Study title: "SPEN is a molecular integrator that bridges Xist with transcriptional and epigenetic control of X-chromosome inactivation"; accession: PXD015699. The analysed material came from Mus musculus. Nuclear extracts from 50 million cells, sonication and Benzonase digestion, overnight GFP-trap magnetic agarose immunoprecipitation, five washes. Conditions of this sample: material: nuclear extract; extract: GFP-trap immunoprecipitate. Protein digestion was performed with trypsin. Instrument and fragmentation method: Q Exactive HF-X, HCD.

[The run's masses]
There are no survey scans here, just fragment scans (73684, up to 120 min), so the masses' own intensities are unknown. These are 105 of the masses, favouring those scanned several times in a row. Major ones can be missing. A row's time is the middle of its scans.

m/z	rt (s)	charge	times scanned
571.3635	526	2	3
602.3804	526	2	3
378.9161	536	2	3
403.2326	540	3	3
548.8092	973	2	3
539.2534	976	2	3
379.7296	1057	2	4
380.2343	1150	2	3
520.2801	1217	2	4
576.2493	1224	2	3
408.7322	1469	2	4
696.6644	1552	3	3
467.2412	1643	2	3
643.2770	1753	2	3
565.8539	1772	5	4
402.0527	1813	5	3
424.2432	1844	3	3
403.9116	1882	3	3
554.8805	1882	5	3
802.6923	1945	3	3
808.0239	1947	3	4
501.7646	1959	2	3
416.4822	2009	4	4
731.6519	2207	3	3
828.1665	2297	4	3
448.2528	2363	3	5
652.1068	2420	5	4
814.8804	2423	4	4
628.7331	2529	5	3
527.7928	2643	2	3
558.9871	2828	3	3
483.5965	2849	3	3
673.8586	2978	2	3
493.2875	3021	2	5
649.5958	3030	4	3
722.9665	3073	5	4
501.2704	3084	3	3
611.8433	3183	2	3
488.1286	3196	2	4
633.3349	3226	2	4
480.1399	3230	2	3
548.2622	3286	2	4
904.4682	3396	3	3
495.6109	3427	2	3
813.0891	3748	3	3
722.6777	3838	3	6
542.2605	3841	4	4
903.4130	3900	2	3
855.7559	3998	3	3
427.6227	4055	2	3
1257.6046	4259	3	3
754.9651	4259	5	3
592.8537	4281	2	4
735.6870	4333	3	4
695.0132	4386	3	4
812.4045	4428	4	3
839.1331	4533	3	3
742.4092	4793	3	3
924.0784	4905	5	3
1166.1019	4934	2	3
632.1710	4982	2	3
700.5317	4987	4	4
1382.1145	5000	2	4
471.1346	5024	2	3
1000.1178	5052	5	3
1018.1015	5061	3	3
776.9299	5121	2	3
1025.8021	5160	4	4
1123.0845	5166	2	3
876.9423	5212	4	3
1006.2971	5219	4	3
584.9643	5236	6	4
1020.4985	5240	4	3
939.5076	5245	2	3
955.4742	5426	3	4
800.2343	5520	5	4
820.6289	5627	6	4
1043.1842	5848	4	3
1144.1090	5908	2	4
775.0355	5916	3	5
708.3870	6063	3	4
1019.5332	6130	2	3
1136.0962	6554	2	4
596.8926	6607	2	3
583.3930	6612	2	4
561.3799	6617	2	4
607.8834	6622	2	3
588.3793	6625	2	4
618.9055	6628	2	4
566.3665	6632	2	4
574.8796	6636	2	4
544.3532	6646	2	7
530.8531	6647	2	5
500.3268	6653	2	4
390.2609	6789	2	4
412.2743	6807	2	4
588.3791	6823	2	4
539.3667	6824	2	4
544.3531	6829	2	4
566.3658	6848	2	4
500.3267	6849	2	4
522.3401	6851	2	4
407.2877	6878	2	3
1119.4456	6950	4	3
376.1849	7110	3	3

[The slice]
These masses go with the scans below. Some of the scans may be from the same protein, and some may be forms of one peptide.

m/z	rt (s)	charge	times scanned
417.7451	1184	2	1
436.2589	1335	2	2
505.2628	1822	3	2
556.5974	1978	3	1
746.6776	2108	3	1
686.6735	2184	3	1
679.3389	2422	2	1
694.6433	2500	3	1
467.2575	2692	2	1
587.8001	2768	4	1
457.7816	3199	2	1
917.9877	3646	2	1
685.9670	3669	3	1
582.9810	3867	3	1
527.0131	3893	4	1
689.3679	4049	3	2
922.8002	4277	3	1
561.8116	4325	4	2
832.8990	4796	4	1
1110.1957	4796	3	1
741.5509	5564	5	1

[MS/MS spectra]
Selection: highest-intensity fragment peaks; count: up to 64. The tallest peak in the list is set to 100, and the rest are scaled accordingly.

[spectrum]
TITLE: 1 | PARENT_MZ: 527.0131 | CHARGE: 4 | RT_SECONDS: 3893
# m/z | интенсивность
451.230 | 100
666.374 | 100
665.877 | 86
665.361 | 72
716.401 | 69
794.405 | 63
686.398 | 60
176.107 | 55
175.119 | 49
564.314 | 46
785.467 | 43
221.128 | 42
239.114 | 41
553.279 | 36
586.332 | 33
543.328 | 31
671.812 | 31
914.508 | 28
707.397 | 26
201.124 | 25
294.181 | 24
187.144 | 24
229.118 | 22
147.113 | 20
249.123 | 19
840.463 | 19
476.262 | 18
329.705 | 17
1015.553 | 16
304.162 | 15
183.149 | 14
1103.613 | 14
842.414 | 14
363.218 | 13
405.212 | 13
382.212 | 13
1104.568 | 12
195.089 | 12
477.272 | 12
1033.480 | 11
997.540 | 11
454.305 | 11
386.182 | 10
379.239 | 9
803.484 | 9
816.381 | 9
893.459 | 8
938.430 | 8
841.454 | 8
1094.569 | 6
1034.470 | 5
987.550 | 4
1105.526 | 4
Annotation:
147.113  y1
294.181  y2
553.279  y4
382.212  y6 2+
239.114  b2
386.182  b3
671.812  b12 2+
405.212  y3-NH3
794.405  y14-NH3 2+
Peptide: THFDPMGIRTDAPLMQFK
Match confidence: good, 90%
Source protein: tRNA (guanine(27)-N(2))-dimethyltransferase (Trmt1l, A2RSY6)
Probably co-isolated: FTARPLVETIFER (3+), giving y1 175.119, b2 249.123, y2 304.162, y3 451.230, b4 476.262, y4 564.314, y5 665.361, b6 686.398, b7 785.467, b8 914.508, b9 1015.553, y9 1103.613

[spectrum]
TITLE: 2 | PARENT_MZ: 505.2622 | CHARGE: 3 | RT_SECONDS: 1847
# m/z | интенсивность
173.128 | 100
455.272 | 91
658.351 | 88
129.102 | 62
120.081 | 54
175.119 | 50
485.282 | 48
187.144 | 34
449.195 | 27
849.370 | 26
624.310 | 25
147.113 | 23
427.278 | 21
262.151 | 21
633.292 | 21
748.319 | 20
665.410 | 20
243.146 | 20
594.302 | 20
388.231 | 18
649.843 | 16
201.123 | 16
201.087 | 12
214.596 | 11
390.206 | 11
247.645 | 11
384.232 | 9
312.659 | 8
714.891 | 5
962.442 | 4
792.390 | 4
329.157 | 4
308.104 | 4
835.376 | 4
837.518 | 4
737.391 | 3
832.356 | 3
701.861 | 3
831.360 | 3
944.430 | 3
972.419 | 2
Annotation:
175.119  y1
262.151  y2
390.206  y3
633.292  y5
748.319  y6
849.370  y7
962.442  y8
384.232  b4
455.272  b5
665.410  b7
831.360  y7-H2O
832.356  y7-NH3
944.430  y8-H2O
427.278  a5
Peptide: RGLGAPLTDDQQSR
Match confidence: firm, 99%
Source protein: TRIO and F-actin-binding protein (Triobp, Q99KW3)

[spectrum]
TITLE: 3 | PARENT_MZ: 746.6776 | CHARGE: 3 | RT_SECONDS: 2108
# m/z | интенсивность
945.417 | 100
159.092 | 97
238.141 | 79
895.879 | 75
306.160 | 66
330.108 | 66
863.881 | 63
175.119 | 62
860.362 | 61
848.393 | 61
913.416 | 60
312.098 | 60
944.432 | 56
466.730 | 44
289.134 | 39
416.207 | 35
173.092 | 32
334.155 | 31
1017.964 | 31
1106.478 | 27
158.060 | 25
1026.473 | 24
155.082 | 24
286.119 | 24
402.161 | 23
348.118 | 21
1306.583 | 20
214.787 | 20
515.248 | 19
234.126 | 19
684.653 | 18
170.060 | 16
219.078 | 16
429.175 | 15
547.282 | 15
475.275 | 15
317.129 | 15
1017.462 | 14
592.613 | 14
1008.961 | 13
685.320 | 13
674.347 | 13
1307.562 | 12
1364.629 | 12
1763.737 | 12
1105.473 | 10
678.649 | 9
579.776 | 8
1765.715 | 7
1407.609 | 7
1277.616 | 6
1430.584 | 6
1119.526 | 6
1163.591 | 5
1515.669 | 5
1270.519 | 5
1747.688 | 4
Annotation:
175.119  y1
475.275  y4
238.141  y4 2+
416.207  y8 2+
466.730  y9 2+
579.776  y11 2+
592.613  y17 3+
1026.473  y19 2+
684.653  y19 3+
334.155  b2
1306.583  b11
1407.609  b12
1763.737  b16
944.432  y18-NH3 2+
1017.462  y19-H2O 2+
1017.964  y19-NH3 2+
306.160  a2
159.092  W immonium
Peptide: WFESTDGRTPETPSGDGSRR
Match confidence: good, 90%
Source protein: TRIO and F-actin-binding protein (Triobp, Q99KW3)

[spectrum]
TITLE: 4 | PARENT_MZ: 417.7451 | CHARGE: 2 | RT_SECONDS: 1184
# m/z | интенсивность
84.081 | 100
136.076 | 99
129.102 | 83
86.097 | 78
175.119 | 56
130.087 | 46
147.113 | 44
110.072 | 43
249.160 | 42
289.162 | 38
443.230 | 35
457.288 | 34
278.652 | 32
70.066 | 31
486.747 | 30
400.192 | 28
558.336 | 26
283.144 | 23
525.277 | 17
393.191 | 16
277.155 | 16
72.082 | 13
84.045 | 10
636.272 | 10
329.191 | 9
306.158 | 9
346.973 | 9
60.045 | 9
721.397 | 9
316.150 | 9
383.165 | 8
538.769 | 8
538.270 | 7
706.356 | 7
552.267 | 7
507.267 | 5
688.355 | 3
Annotation:
147.113  y1
457.288  y4
558.336  y5
721.397  y6
277.155  b2
129.102  y1-H2O
130.087  y1-NH3
249.160  a2
70.066  P immonium
84.081  K-NH3 immonium
86.097  L/I immonium
136.076  Y immonium
Peptide: IYTPGRK
Match confidence: good, 95%
Source protein: Pre-mRNA-splicing factor ATP-dependent RNA helicase PRP16 (Dhx38, Q80X98)

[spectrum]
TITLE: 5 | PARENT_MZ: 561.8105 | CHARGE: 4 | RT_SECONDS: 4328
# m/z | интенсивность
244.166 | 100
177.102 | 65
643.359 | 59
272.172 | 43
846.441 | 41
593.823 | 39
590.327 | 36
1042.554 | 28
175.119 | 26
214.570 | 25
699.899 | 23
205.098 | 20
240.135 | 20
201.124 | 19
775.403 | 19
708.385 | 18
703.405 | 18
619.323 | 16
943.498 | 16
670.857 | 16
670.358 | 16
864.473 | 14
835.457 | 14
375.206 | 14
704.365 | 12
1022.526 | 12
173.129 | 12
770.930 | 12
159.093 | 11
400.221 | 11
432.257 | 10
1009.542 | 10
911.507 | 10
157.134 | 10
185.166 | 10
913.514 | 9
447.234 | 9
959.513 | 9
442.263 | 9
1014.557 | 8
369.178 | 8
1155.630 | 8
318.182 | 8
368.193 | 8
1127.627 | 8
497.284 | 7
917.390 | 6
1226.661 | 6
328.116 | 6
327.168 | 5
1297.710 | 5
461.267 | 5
Annotation:
244.166  y2
375.206  y3
619.323  y5
943.498  y8
593.823  y10 2+
643.359  y11 2+
770.930  y14 2+
835.457  y15 2+
205.098  b2
318.182  b3
704.365  b6
775.403  b7
846.441  b8
959.513  b9
699.899  b13 2+
1127.627  b11-H2O
177.102  a2
400.221  int(KEAA)
Peptide: GFLEKEAAIVSRPLNPFMPK
Match confidence: firm, 99%
Source protein: Nitric oxide synthase-interacting protein (Nosip, Q9D6T0)

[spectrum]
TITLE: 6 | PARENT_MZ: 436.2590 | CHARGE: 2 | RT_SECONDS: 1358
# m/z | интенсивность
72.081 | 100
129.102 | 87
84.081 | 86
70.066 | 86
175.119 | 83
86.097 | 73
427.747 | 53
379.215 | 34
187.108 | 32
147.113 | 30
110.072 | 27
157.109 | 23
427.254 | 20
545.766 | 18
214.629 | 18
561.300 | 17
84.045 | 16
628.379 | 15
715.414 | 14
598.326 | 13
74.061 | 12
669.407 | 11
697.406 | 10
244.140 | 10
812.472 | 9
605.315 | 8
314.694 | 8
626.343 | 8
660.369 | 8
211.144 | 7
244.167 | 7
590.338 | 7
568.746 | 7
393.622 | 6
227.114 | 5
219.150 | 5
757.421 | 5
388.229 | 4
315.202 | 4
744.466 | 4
Annotation:
175.119  y1
628.379  y6
314.694  y6 2+
715.414  y7
244.140  b2
598.326  b6
697.406  b7
157.109  y1-H2O
227.114  b2-NH3
669.407  a7
427.254  p-H2O 2+
427.747  p-NH3 2+
187.108  int(SV)
211.144  int(PL)
70.066  P immonium
72.081  V immonium
86.097  L/I immonium
Peptide: RSPLGSVR
Match confidence: good, 95%
Source protein: Pre-mRNA-splicing factor ATP-dependent RNA helicase PRP16 (Dhx38, Q80X98)

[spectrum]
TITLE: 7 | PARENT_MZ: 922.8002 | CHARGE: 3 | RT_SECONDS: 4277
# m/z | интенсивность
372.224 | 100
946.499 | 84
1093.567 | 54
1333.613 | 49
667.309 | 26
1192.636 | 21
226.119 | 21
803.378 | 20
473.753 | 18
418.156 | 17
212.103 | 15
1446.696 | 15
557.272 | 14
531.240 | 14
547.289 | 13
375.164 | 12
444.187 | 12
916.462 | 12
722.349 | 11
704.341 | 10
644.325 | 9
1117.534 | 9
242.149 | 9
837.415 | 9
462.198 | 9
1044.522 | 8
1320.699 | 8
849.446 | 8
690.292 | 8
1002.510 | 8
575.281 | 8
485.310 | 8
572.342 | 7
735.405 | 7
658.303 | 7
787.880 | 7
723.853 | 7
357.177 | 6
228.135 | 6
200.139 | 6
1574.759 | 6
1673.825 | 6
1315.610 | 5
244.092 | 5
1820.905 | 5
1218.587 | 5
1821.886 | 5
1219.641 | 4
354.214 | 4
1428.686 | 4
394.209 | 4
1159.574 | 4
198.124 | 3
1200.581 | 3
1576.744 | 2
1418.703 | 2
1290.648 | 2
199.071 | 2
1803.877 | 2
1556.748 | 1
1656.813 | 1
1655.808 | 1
Annotation:
372.224  y3
485.310  y4
572.342  y5
735.405  y6
849.446  y7
946.499  y8
473.753  y8 2+
1093.567  y9
547.289  y9 2+
1192.636  y10
1320.699  y11
418.156  b4
531.240  b5
644.325  b6
1002.510  b9
1117.534  b10
1218.587  b11
1333.613  b12
667.309  b12 2+
1446.696  b13
723.853  b13 2+
1574.759  b14
787.880  b14 2+
1673.825  b15
837.415  b15 2+
1820.905  b16
354.214  y3-H2O
1200.581  b11-H2O
1315.610  b12-H2O
658.303  b12-H2O 2+
1428.686  b13-H2O
1556.748  b14-H2O
1655.808  b15-H2O
1803.877  b16-NH3
1418.703  a13
198.124  int(PQ-CO)
200.139  int(QV-CO)
212.103  int(PN)
226.119  int(PQ)
228.135  int(QV)
242.149  int(IQ)
244.092  int(NE)
357.177  int(NEI)
375.164  int(PNY)
462.198  int(PNYS)
575.281  int(PNYSI)
1656.813  b15-H2O 13C
Peptide: SSNEILKETDTDIQVFPNYSIPQK
Match confidence: firm, 99%
Source protein: tRNA (guanine(27)-N(2))-dimethyltransferase (Trmt1l, A2RSY6)

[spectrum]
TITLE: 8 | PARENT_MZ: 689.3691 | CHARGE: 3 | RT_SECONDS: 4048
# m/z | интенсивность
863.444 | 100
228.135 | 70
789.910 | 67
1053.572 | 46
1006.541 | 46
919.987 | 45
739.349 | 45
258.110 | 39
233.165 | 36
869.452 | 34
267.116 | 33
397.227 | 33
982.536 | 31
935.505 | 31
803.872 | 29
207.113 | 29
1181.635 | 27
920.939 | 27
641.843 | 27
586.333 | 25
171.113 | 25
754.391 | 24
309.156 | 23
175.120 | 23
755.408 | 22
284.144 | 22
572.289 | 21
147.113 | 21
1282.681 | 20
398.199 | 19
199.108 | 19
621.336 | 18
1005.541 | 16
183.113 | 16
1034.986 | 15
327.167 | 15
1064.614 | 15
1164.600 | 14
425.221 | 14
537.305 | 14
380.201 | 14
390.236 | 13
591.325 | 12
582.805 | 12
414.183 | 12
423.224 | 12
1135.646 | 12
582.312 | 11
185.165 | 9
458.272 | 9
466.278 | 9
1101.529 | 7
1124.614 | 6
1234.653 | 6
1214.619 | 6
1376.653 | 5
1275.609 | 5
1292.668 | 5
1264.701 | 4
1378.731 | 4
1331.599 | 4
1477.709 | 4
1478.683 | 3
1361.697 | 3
Annotation:
175.120  y1
466.278  y3
1064.614  y8
1135.646  y9
1378.731  y11
754.391  y12 2+
789.910  y13 2+
863.444  y14 2+
919.987  y15 2+
228.135  b3
1361.697  y11-NH3
Peptide: AGVLFAEDQAKDLLEKYR
Match confidence: firm, 99%
Source protein: Processing of 1, ribonuclease P/MRP family, (S. cerevisiae) (Pop1, Q8K205)

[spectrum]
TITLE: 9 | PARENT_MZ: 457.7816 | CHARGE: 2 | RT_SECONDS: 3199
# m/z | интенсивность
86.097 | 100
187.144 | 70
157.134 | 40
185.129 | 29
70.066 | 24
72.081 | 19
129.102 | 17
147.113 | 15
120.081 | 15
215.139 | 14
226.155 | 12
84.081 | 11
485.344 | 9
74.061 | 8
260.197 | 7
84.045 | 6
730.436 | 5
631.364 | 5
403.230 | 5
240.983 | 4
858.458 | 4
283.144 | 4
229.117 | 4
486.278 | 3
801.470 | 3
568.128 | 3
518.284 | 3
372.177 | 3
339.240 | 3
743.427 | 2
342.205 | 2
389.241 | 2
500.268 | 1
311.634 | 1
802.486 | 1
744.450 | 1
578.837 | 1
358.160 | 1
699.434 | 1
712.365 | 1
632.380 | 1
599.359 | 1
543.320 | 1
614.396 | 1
Annotation:
147.113  y1
260.197  y2
389.241  y3
518.284  y4
631.364  y5
730.436  y6
801.470  y7
185.129  b2
129.102  y1-H2O
500.268  y4-H2O
157.134  a2
342.205  int(VLE)
372.177  int(LEE)
72.081  V immonium
84.045  E-H2O immonium
84.081  K-NH3 immonium
86.097  L/I immonium
Peptide: LAVLEEIK
Match confidence: firm, 99%
Source protein: Processing of 1, ribonuclease P/MRP family, (S. cerevisiae) (Pop1, Q8K205)

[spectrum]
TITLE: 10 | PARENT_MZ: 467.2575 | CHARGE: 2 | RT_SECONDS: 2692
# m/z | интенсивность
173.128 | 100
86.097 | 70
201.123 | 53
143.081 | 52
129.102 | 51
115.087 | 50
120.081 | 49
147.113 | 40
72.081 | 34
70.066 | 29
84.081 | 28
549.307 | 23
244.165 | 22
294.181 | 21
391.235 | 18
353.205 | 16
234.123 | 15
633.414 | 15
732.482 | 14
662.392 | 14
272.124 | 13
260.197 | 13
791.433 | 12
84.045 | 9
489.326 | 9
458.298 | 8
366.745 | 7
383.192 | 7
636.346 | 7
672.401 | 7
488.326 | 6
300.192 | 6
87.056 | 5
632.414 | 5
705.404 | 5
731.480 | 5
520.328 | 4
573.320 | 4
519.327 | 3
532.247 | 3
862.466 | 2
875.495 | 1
Annotation:
147.113  y1
260.197  y2
391.235  y3
549.307  y5
662.392  y6
791.433  y7
862.466  y8
143.081  b2
272.124  b3
129.102  y1-H2O
115.087  a2
84.045  E-H2O immonium
84.081  K-NH3 immonium
86.097  L/I immonium
Peptide: AAEISAMLK
Match confidence: firm, 99%
Source protein: Processing of 1, ribonuclease P/MRP family, (S. cerevisiae) (Pop1, Q8K205)
Probably co-isolated: SLVLKFPK (2+), giving b2 201.123, y2 244.165, b3 300.192, y4 519.327, y5 632.414, y6 731.480

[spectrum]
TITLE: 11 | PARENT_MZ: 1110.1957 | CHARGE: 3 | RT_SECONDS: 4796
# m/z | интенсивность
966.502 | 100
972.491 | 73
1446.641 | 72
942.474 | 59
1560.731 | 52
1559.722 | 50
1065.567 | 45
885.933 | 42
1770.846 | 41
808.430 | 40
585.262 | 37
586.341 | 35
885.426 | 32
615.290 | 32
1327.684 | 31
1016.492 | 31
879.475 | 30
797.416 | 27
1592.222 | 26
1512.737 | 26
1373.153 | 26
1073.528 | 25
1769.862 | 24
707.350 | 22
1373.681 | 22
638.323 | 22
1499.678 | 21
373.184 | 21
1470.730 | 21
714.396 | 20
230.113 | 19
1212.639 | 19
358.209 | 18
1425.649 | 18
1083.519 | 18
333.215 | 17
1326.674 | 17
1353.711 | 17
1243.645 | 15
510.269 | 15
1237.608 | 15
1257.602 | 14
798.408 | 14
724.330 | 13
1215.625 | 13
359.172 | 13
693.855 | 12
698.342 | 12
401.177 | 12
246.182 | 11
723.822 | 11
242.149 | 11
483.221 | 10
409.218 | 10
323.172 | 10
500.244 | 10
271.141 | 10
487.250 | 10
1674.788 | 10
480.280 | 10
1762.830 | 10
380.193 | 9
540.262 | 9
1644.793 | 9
Annotation:
246.182  y2
333.215  y3
480.280  y4
1769.862  y14
885.426  y14 2+
373.184  b3
585.262  b5
698.342  b6
797.416  b7
1073.528  b9
1446.641  b12
723.822  b12 2+
1559.722  b13
724.330  b12 2+ 13C
885.933  y14 2+ 13C
1560.731  b13 13C
Peptide: SERPDLVFEEEDLPYEEEIMRNQFSVK
Match confidence: good, 90%
Source protein: Pre-mRNA-splicing factor SYF1 (Xab2, Q9DCD2)

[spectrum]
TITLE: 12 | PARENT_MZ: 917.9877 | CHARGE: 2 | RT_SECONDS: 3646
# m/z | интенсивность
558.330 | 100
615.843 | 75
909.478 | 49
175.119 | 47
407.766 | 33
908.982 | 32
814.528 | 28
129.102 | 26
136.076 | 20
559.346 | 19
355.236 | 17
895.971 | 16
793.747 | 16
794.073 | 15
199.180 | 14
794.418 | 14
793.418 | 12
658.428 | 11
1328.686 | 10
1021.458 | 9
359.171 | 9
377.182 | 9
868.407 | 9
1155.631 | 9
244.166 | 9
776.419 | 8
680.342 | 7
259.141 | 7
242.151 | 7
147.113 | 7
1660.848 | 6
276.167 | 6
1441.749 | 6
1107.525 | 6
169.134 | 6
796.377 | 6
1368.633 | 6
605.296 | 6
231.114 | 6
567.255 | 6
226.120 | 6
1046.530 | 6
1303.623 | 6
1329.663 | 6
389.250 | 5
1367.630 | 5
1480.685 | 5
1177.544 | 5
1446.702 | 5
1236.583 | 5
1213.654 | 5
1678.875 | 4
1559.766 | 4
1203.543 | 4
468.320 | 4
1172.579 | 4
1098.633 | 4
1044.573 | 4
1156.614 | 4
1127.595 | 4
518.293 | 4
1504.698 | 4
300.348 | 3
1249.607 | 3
Annotation:
175.119  y1
276.167  y2
389.250  y3
559.346  y5
658.428  y6
814.528  y7
558.330  y10 2+
615.843  y11 2+
377.182  b3
605.296  b5
1021.458  b9
1177.544  b10
1446.702  b13
1660.848  b15
259.141  y2-NH3
1098.633  y10-NH3
1213.654  y11-NH3
1328.686  y12-NH3
1441.749  y13-NH3
231.114  b2-H2O
359.171  b3-H2O
908.982  p-H2O 2+
909.478  p-NH3 2+
242.151  int(QL)
Peptide: FTQLDDSVDRVGLITR
Match confidence: firm, 99%
Source protein: Nitric oxide synthase-interacting protein (Nosip, Q9D6T0)

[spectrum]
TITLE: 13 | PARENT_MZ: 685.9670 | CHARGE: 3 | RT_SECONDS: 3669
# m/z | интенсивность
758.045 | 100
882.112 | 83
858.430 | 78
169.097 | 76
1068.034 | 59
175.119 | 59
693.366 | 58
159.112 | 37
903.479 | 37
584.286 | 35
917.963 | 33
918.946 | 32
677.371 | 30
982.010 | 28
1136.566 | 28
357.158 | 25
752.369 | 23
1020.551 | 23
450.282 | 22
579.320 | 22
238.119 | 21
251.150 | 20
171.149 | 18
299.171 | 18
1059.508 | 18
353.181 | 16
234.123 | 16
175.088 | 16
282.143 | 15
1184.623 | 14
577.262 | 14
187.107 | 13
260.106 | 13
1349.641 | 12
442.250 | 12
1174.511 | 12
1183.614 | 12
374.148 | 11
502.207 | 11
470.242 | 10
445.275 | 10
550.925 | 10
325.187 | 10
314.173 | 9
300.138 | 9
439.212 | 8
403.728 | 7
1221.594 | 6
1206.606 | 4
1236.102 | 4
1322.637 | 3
Annotation: -
Peptide: no reliable match

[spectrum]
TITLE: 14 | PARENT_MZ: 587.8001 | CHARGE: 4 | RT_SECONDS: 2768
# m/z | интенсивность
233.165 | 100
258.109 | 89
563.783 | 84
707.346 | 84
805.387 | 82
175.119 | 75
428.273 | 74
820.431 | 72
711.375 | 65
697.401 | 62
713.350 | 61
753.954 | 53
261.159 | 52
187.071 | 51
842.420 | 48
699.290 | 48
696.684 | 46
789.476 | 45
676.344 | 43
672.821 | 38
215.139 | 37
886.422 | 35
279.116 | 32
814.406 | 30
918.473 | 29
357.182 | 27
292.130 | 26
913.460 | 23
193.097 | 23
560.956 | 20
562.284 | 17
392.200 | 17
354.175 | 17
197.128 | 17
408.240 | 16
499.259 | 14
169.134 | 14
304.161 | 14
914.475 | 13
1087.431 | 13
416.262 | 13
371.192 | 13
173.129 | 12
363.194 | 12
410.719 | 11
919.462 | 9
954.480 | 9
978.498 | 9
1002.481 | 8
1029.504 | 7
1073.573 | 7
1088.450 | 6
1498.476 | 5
Annotation:
175.119  y1
428.273  y3
1029.504  y9
563.783  y10 2+
672.821  y12 2+
707.346  b7
354.175  b7 2+
820.431  b8
410.719  b8 2+
954.480  y8-H2O
1073.573  b11-H2O
Peptide: VHAQEAAIIASMPGAQETDPRR
Match confidence: good, 90%
Source protein: Processing of 1, ribonuclease P/MRP family, (S. cerevisiae) (Pop1, Q8K205)

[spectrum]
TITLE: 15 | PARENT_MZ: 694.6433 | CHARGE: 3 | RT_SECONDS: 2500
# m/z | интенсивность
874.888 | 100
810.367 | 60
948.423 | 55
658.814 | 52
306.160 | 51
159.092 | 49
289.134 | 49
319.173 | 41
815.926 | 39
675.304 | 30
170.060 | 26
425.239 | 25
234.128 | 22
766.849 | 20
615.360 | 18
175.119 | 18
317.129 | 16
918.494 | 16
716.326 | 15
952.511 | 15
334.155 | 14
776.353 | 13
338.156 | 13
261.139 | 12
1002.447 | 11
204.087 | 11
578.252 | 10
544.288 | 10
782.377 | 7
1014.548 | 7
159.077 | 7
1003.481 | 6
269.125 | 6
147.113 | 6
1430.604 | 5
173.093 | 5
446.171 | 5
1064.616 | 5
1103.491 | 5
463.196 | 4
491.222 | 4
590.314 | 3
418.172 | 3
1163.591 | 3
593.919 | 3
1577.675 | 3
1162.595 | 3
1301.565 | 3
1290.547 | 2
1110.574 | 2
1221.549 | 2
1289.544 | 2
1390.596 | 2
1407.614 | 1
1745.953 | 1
Relative to scan 3, the neutral mass is about 156.10 Da lighter. Shared peaks include that scan's b2, b12 and y1. Shifted by that mass, divided by the ion's charge: scan 3's y4 to 319.173 (y3 here), y8 2+ to 338.156 (y7 2+ here), y19 2+ to 948.423 (y18 2+ here).
Annotation:
175.119  y1
319.173  y3
491.222  y5
578.252  y6
675.304  y7
338.156  y7 2+
776.353  y8
1002.447  y10
1103.491  y11
658.814  y13 2+
716.326  y14 2+
766.849  y15 2+
810.367  y16 2+
874.888  y17 2+
948.423  y18 2+
334.155  b2
463.196  b3
1407.614  b12
1289.544  b11-NH3
1390.596  b12-NH3
306.160  a2
159.092  W immonium
1290.547  b11-NH3 13C
Peptide: WFESTDGRTPETPSGDGSR
Match confidence: firm, 99%
Source protein: TRIO and F-actin-binding protein (Triobp, Q99KW3)

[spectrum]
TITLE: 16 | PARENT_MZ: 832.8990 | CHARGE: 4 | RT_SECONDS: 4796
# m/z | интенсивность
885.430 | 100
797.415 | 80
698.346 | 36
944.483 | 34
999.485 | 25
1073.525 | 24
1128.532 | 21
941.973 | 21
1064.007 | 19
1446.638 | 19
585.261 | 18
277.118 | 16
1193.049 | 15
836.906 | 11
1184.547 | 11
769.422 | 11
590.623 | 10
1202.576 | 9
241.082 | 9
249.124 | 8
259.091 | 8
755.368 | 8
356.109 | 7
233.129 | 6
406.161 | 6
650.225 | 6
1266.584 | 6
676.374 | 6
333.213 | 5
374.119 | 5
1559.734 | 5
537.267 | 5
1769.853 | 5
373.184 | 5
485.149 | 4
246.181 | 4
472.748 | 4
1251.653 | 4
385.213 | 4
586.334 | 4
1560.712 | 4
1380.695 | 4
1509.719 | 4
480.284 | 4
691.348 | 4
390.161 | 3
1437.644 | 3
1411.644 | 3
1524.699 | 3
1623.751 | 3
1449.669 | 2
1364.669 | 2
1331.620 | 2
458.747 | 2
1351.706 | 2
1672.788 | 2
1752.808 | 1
Same neutral mass as scan 11, at another charge and at about the same time. Recurring here: scan 11's b9, b12, b13, y2, y3, y4, y14 and y14 2+.
Annotation:
246.181  y2
333.213  y3
480.284  y4
1251.653  y10
1380.695  y11
755.368  y12 2+
1672.788  y13
836.906  y13 2+
1769.853  y14
885.430  y14 2+
590.623  y14 3+
941.973  y15 2+
999.485  y16 2+
1064.007  y17 2+
1128.532  y18 2+
1193.049  y19 2+
1266.584  y20 2+
373.184  b3
585.261  b5
698.346  b6
797.415  b7
944.483  b8
472.748  b8 2+
1073.525  b9
537.267  b9 2+
1202.576  b10
1331.620  b11
1446.638  b12
1559.734  b13
769.422  a7
241.082  int(EE-H2O)
249.124  int(FE-CO)
259.091  int(EE)
277.118  int(FE)
356.109  int(EED-H2O)
374.119  int(EED)
406.161  int(FEE)
Peptide: SERPDLVFEEEDLPYEEEIMRNQFSVK
Match confidence: firm, 99%
Source protein: Pre-mRNA-splicing factor SYF1 (Xab2, Q9DCD2)

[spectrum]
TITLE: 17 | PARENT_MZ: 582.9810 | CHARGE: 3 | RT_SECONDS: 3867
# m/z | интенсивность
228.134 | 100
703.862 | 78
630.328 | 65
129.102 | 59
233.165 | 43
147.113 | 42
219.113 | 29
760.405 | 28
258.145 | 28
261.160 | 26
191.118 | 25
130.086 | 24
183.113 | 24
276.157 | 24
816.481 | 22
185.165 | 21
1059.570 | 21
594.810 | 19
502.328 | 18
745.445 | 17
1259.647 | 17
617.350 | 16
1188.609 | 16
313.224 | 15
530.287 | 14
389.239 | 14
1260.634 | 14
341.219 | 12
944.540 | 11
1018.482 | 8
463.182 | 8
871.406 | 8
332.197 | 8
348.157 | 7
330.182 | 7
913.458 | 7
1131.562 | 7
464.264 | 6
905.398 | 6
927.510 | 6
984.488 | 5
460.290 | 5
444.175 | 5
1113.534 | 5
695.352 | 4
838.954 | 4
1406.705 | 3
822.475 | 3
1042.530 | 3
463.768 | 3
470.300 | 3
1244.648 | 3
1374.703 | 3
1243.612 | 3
Against scan 8, the neutral mass is about 319.16 Da lighter. Shared peaks include that scan's b3. Shifted by that mass, divided by the ion's charge: that scan's y3 to 147.113 (y1 here), y8 to 745.445 (y6 here), y9 to 816.481 (y7 here), y11 to 1059.570 (y9 here), y12 2+ to 594.810 (y10 2+ here).
Annotation:
147.113  y1
276.157  y2
389.239  y3
502.328  y4
617.350  y5
745.445  y6
816.481  y7
944.540  y8
1059.570  y9
530.287  y9 2+
1188.609  y10
594.810  y10 2+
1259.647  y11
630.328  y11 2+
1406.705  y12
703.862  y12 2+
760.405  y13 2+
228.134  b3
341.219  b4
129.102  y1-H2O
130.086  y1-NH3
258.145  y2-H2O
927.510  y8-NH3
463.768  y8-H2O 2+
464.264  y8-NH3 2+
695.352  y12-NH3 2+
984.488  b10-H2O
313.224  a4
191.118  int(FA-CO)
219.113  int(FA)
233.165  int(LF-CO)
261.160  int(LF)
332.197  int(LFA)
348.157  int(FAE)
444.175  int(AEDQ)
463.182  int(FAED)
470.300  int(KDLL)
Peptide: AGVLFAEDQAKDLLEK
Match confidence: firm, 99%
Source protein: Processing of 1, ribonuclease P/MRP family, (S. cerevisiae) (Pop1, Q8K205)

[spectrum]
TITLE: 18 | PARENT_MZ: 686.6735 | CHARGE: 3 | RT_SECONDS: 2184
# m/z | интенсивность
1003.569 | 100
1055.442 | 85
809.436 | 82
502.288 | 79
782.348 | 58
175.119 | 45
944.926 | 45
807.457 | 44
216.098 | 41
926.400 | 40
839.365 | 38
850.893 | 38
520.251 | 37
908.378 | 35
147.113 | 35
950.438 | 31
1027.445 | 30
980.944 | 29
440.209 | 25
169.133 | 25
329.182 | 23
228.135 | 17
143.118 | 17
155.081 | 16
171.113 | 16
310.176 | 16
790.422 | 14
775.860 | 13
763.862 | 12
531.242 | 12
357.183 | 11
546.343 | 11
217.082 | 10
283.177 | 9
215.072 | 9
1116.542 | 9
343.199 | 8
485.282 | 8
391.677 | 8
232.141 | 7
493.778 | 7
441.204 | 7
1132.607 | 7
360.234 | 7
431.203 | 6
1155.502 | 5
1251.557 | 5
Annotation:
147.113  y1
310.176  y2
283.177  y4 2+
1003.569  y8
502.288  y8 2+
1132.607  y9
520.251  b4
782.348  b6
391.677  b6 2+
839.365  b7
926.400  b8
1055.442  b9
1251.557  b11
790.422  y6-NH3
493.778  y8-NH3 2+
1027.445  a9
217.082  int(SE)
228.135  int(VQ)
Peptide: RAEYFDGSEPVQNRVYK
Match confidence: firm, 99%
Source protein: Pre-mRNA-splicing factor SYF1 (Xab2, Q9DCD2)

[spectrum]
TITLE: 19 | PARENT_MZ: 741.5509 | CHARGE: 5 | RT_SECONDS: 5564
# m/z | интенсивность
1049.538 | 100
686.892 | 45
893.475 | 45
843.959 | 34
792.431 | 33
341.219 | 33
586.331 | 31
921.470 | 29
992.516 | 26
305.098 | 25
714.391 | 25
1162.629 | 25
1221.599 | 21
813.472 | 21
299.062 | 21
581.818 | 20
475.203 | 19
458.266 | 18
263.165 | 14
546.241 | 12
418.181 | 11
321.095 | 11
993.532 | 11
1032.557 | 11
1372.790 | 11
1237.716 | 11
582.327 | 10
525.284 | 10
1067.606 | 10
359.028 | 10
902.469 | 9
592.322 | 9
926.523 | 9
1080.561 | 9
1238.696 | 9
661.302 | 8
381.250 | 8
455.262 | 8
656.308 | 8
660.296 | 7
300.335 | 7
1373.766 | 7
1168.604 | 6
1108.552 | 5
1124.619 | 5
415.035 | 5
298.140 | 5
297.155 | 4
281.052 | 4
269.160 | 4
Annotation: -
Peptide: unidentified

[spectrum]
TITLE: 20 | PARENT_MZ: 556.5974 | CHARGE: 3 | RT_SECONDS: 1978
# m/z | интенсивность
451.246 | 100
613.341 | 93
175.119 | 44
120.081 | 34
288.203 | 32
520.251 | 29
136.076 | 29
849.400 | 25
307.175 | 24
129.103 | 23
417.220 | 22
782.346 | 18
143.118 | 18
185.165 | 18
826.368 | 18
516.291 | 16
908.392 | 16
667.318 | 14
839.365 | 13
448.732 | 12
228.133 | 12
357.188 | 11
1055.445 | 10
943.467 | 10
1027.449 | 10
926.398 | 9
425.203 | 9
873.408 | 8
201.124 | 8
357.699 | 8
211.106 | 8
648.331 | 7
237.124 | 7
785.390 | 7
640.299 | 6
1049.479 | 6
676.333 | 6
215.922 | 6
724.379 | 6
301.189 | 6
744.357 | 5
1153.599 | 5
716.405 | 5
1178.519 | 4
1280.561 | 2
Relative to scan 18, the neutral mass is about 390.23 Da lighter. Recurring here: that scan's b4, b6, b7, b8 and b9. Shifted by that mass, divided by the ion's charge: that scan's y8 to 613.341 (y5 here), y8 2+ to 307.175 (y5 2+ here).
Annotation:
175.119  y1
417.220  y3
516.291  y4
613.341  y5
307.175  y5 2+
357.188  b3
520.251  b4
667.318  b5
782.346  b6
839.365  b7
926.398  b8
1055.445  b9
724.379  y6-H2O
908.392  b8-H2O
1027.449  a9
228.133  int(VQ)
120.081  F immonium
136.076  Y immonium
Peptide: RAEYFDGSEPVQNR
Match confidence: firm, 99%
Source protein: Pre-mRNA-splicing factor SYF1 (Xab2, Q9DCD2)

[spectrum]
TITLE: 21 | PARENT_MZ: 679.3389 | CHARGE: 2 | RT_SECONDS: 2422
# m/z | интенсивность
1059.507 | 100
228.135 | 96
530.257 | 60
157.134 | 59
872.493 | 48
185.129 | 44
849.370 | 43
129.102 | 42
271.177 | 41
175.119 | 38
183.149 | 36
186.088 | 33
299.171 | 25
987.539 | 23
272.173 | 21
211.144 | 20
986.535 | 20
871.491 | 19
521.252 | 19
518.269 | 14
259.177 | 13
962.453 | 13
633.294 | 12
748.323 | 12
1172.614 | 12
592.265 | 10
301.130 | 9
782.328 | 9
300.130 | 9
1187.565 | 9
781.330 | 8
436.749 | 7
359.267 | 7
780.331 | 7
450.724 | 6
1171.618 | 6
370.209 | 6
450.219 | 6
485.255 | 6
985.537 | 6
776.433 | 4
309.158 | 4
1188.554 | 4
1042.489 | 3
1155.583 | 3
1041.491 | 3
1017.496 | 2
Relative to scan 2, this peptide measures about 156.10 Da lighter. Shared peaks include scan 2's y1, y5, y6, y7 and y8. Moved by the same mass: scan 2's b4 to 228.135 (b3 here), b5 to 299.171 (b4 here).
Annotation:
175.119  y1
518.269  y4
633.294  y5
748.323  y6
849.370  y7
962.453  y8
1059.507  y9
530.257  y9 2+
1187.565  y11
228.135  b3
299.171  b4
1041.491  y9-H2O
1042.489  y9-NH3
521.252  y9-H2O 2+
271.177  a4
183.149  int(PL-CO)
211.144  int(PL)
Peptide: GLGAPLTDDQQSR
Match confidence: firm, 99%
Source protein: TRIO and F-actin-binding protein (Triobp, Q99KW3)

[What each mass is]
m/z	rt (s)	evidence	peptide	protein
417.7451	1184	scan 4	IYTPGRK	Dhx38
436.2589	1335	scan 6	RSPLGSVR	Dhx38
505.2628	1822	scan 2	RGLGAPLTDDQQSR	Triobp
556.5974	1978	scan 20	RAEYFDGSEPVQNR	Xab2
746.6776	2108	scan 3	WFESTDGRTPETPSGDGSRR	Triobp
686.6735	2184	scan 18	RAEYFDGSEPVQNRVYK	Xab2
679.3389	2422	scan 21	GLGAPLTDDQQSR	Triobp
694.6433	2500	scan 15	WFESTDGRTPETPSGDGSR	Triobp
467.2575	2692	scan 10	AAEISAMLK	Pop1
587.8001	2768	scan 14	VHAQEAAIIASMPGAQETDPRR	Pop1
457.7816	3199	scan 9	LAVLEEIK	Pop1
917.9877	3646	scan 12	FTQLDDSVDRVGLITR	Nosip
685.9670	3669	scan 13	no label	-
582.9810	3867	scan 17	AGVLFAEDQAKDLLEK	Pop1
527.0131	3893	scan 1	THFDPMGIRTDAPLMQFK	Trmt1l
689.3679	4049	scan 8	AGVLFAEDQAKDLLEKYR	Pop1
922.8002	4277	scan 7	SSNEILKETDTDIQVFPNYSIPQK	Trmt1l
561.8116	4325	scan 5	GFLEKEAAIVSRPLNPFMPK	Nosip
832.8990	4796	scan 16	SERPDLVFEEEDLPYEEEIMRNQFSVK	Xab2
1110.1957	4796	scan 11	SERPDLVFEEEDLPYEEEIMRNQFSVK	Xab2
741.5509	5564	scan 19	no label	-

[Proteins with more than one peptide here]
- Scans 1 and 7: 2 peptides of tRNA (guanine(27)-N(2))-dimethyltransferase (Trmt1l, A2RSY6). These scans cover residues 221-244 and 663-680 of its 728 residues.
- Scans 2, 3, 15 and 21: 4 peptides of TRIO and F-actin-binding protein (Triobp, Q99KW3). These scans cover residues 1639-1671 of its 2014 residues.
- Scans 4 and 6: 2 peptides of Pre-mRNA-splicing factor ATP-dependent RNA helicase PRP16 (Dhx38, Q80X98). These scans cover residues 1194-1201 and 1205-1211 of its 1228 residues.
- Scans 5 and 12: 2 peptides of Nitric oxide synthase-interacting protein (Nosip, Q9D6T0). These scans cover residues 113-132 and 202-217 of its 301 residues.
- Scans 8, 9, 10, 14 and 17: 5 peptides of Processing of 1, ribonuclease P/MRP family, (S. cerevisiae) (Pop1, Q8K205). These scans cover residues 112-120, 337-344, 698-715 and 749-770 of its 1045 residues.
- Scans 11, 16, 18 and 20: 3 peptides of Pre-mRNA-splicing factor SYF1 (Xab2, Q9DCD2). These scans cover residues 10-36 and 466-482 of its 855 residues.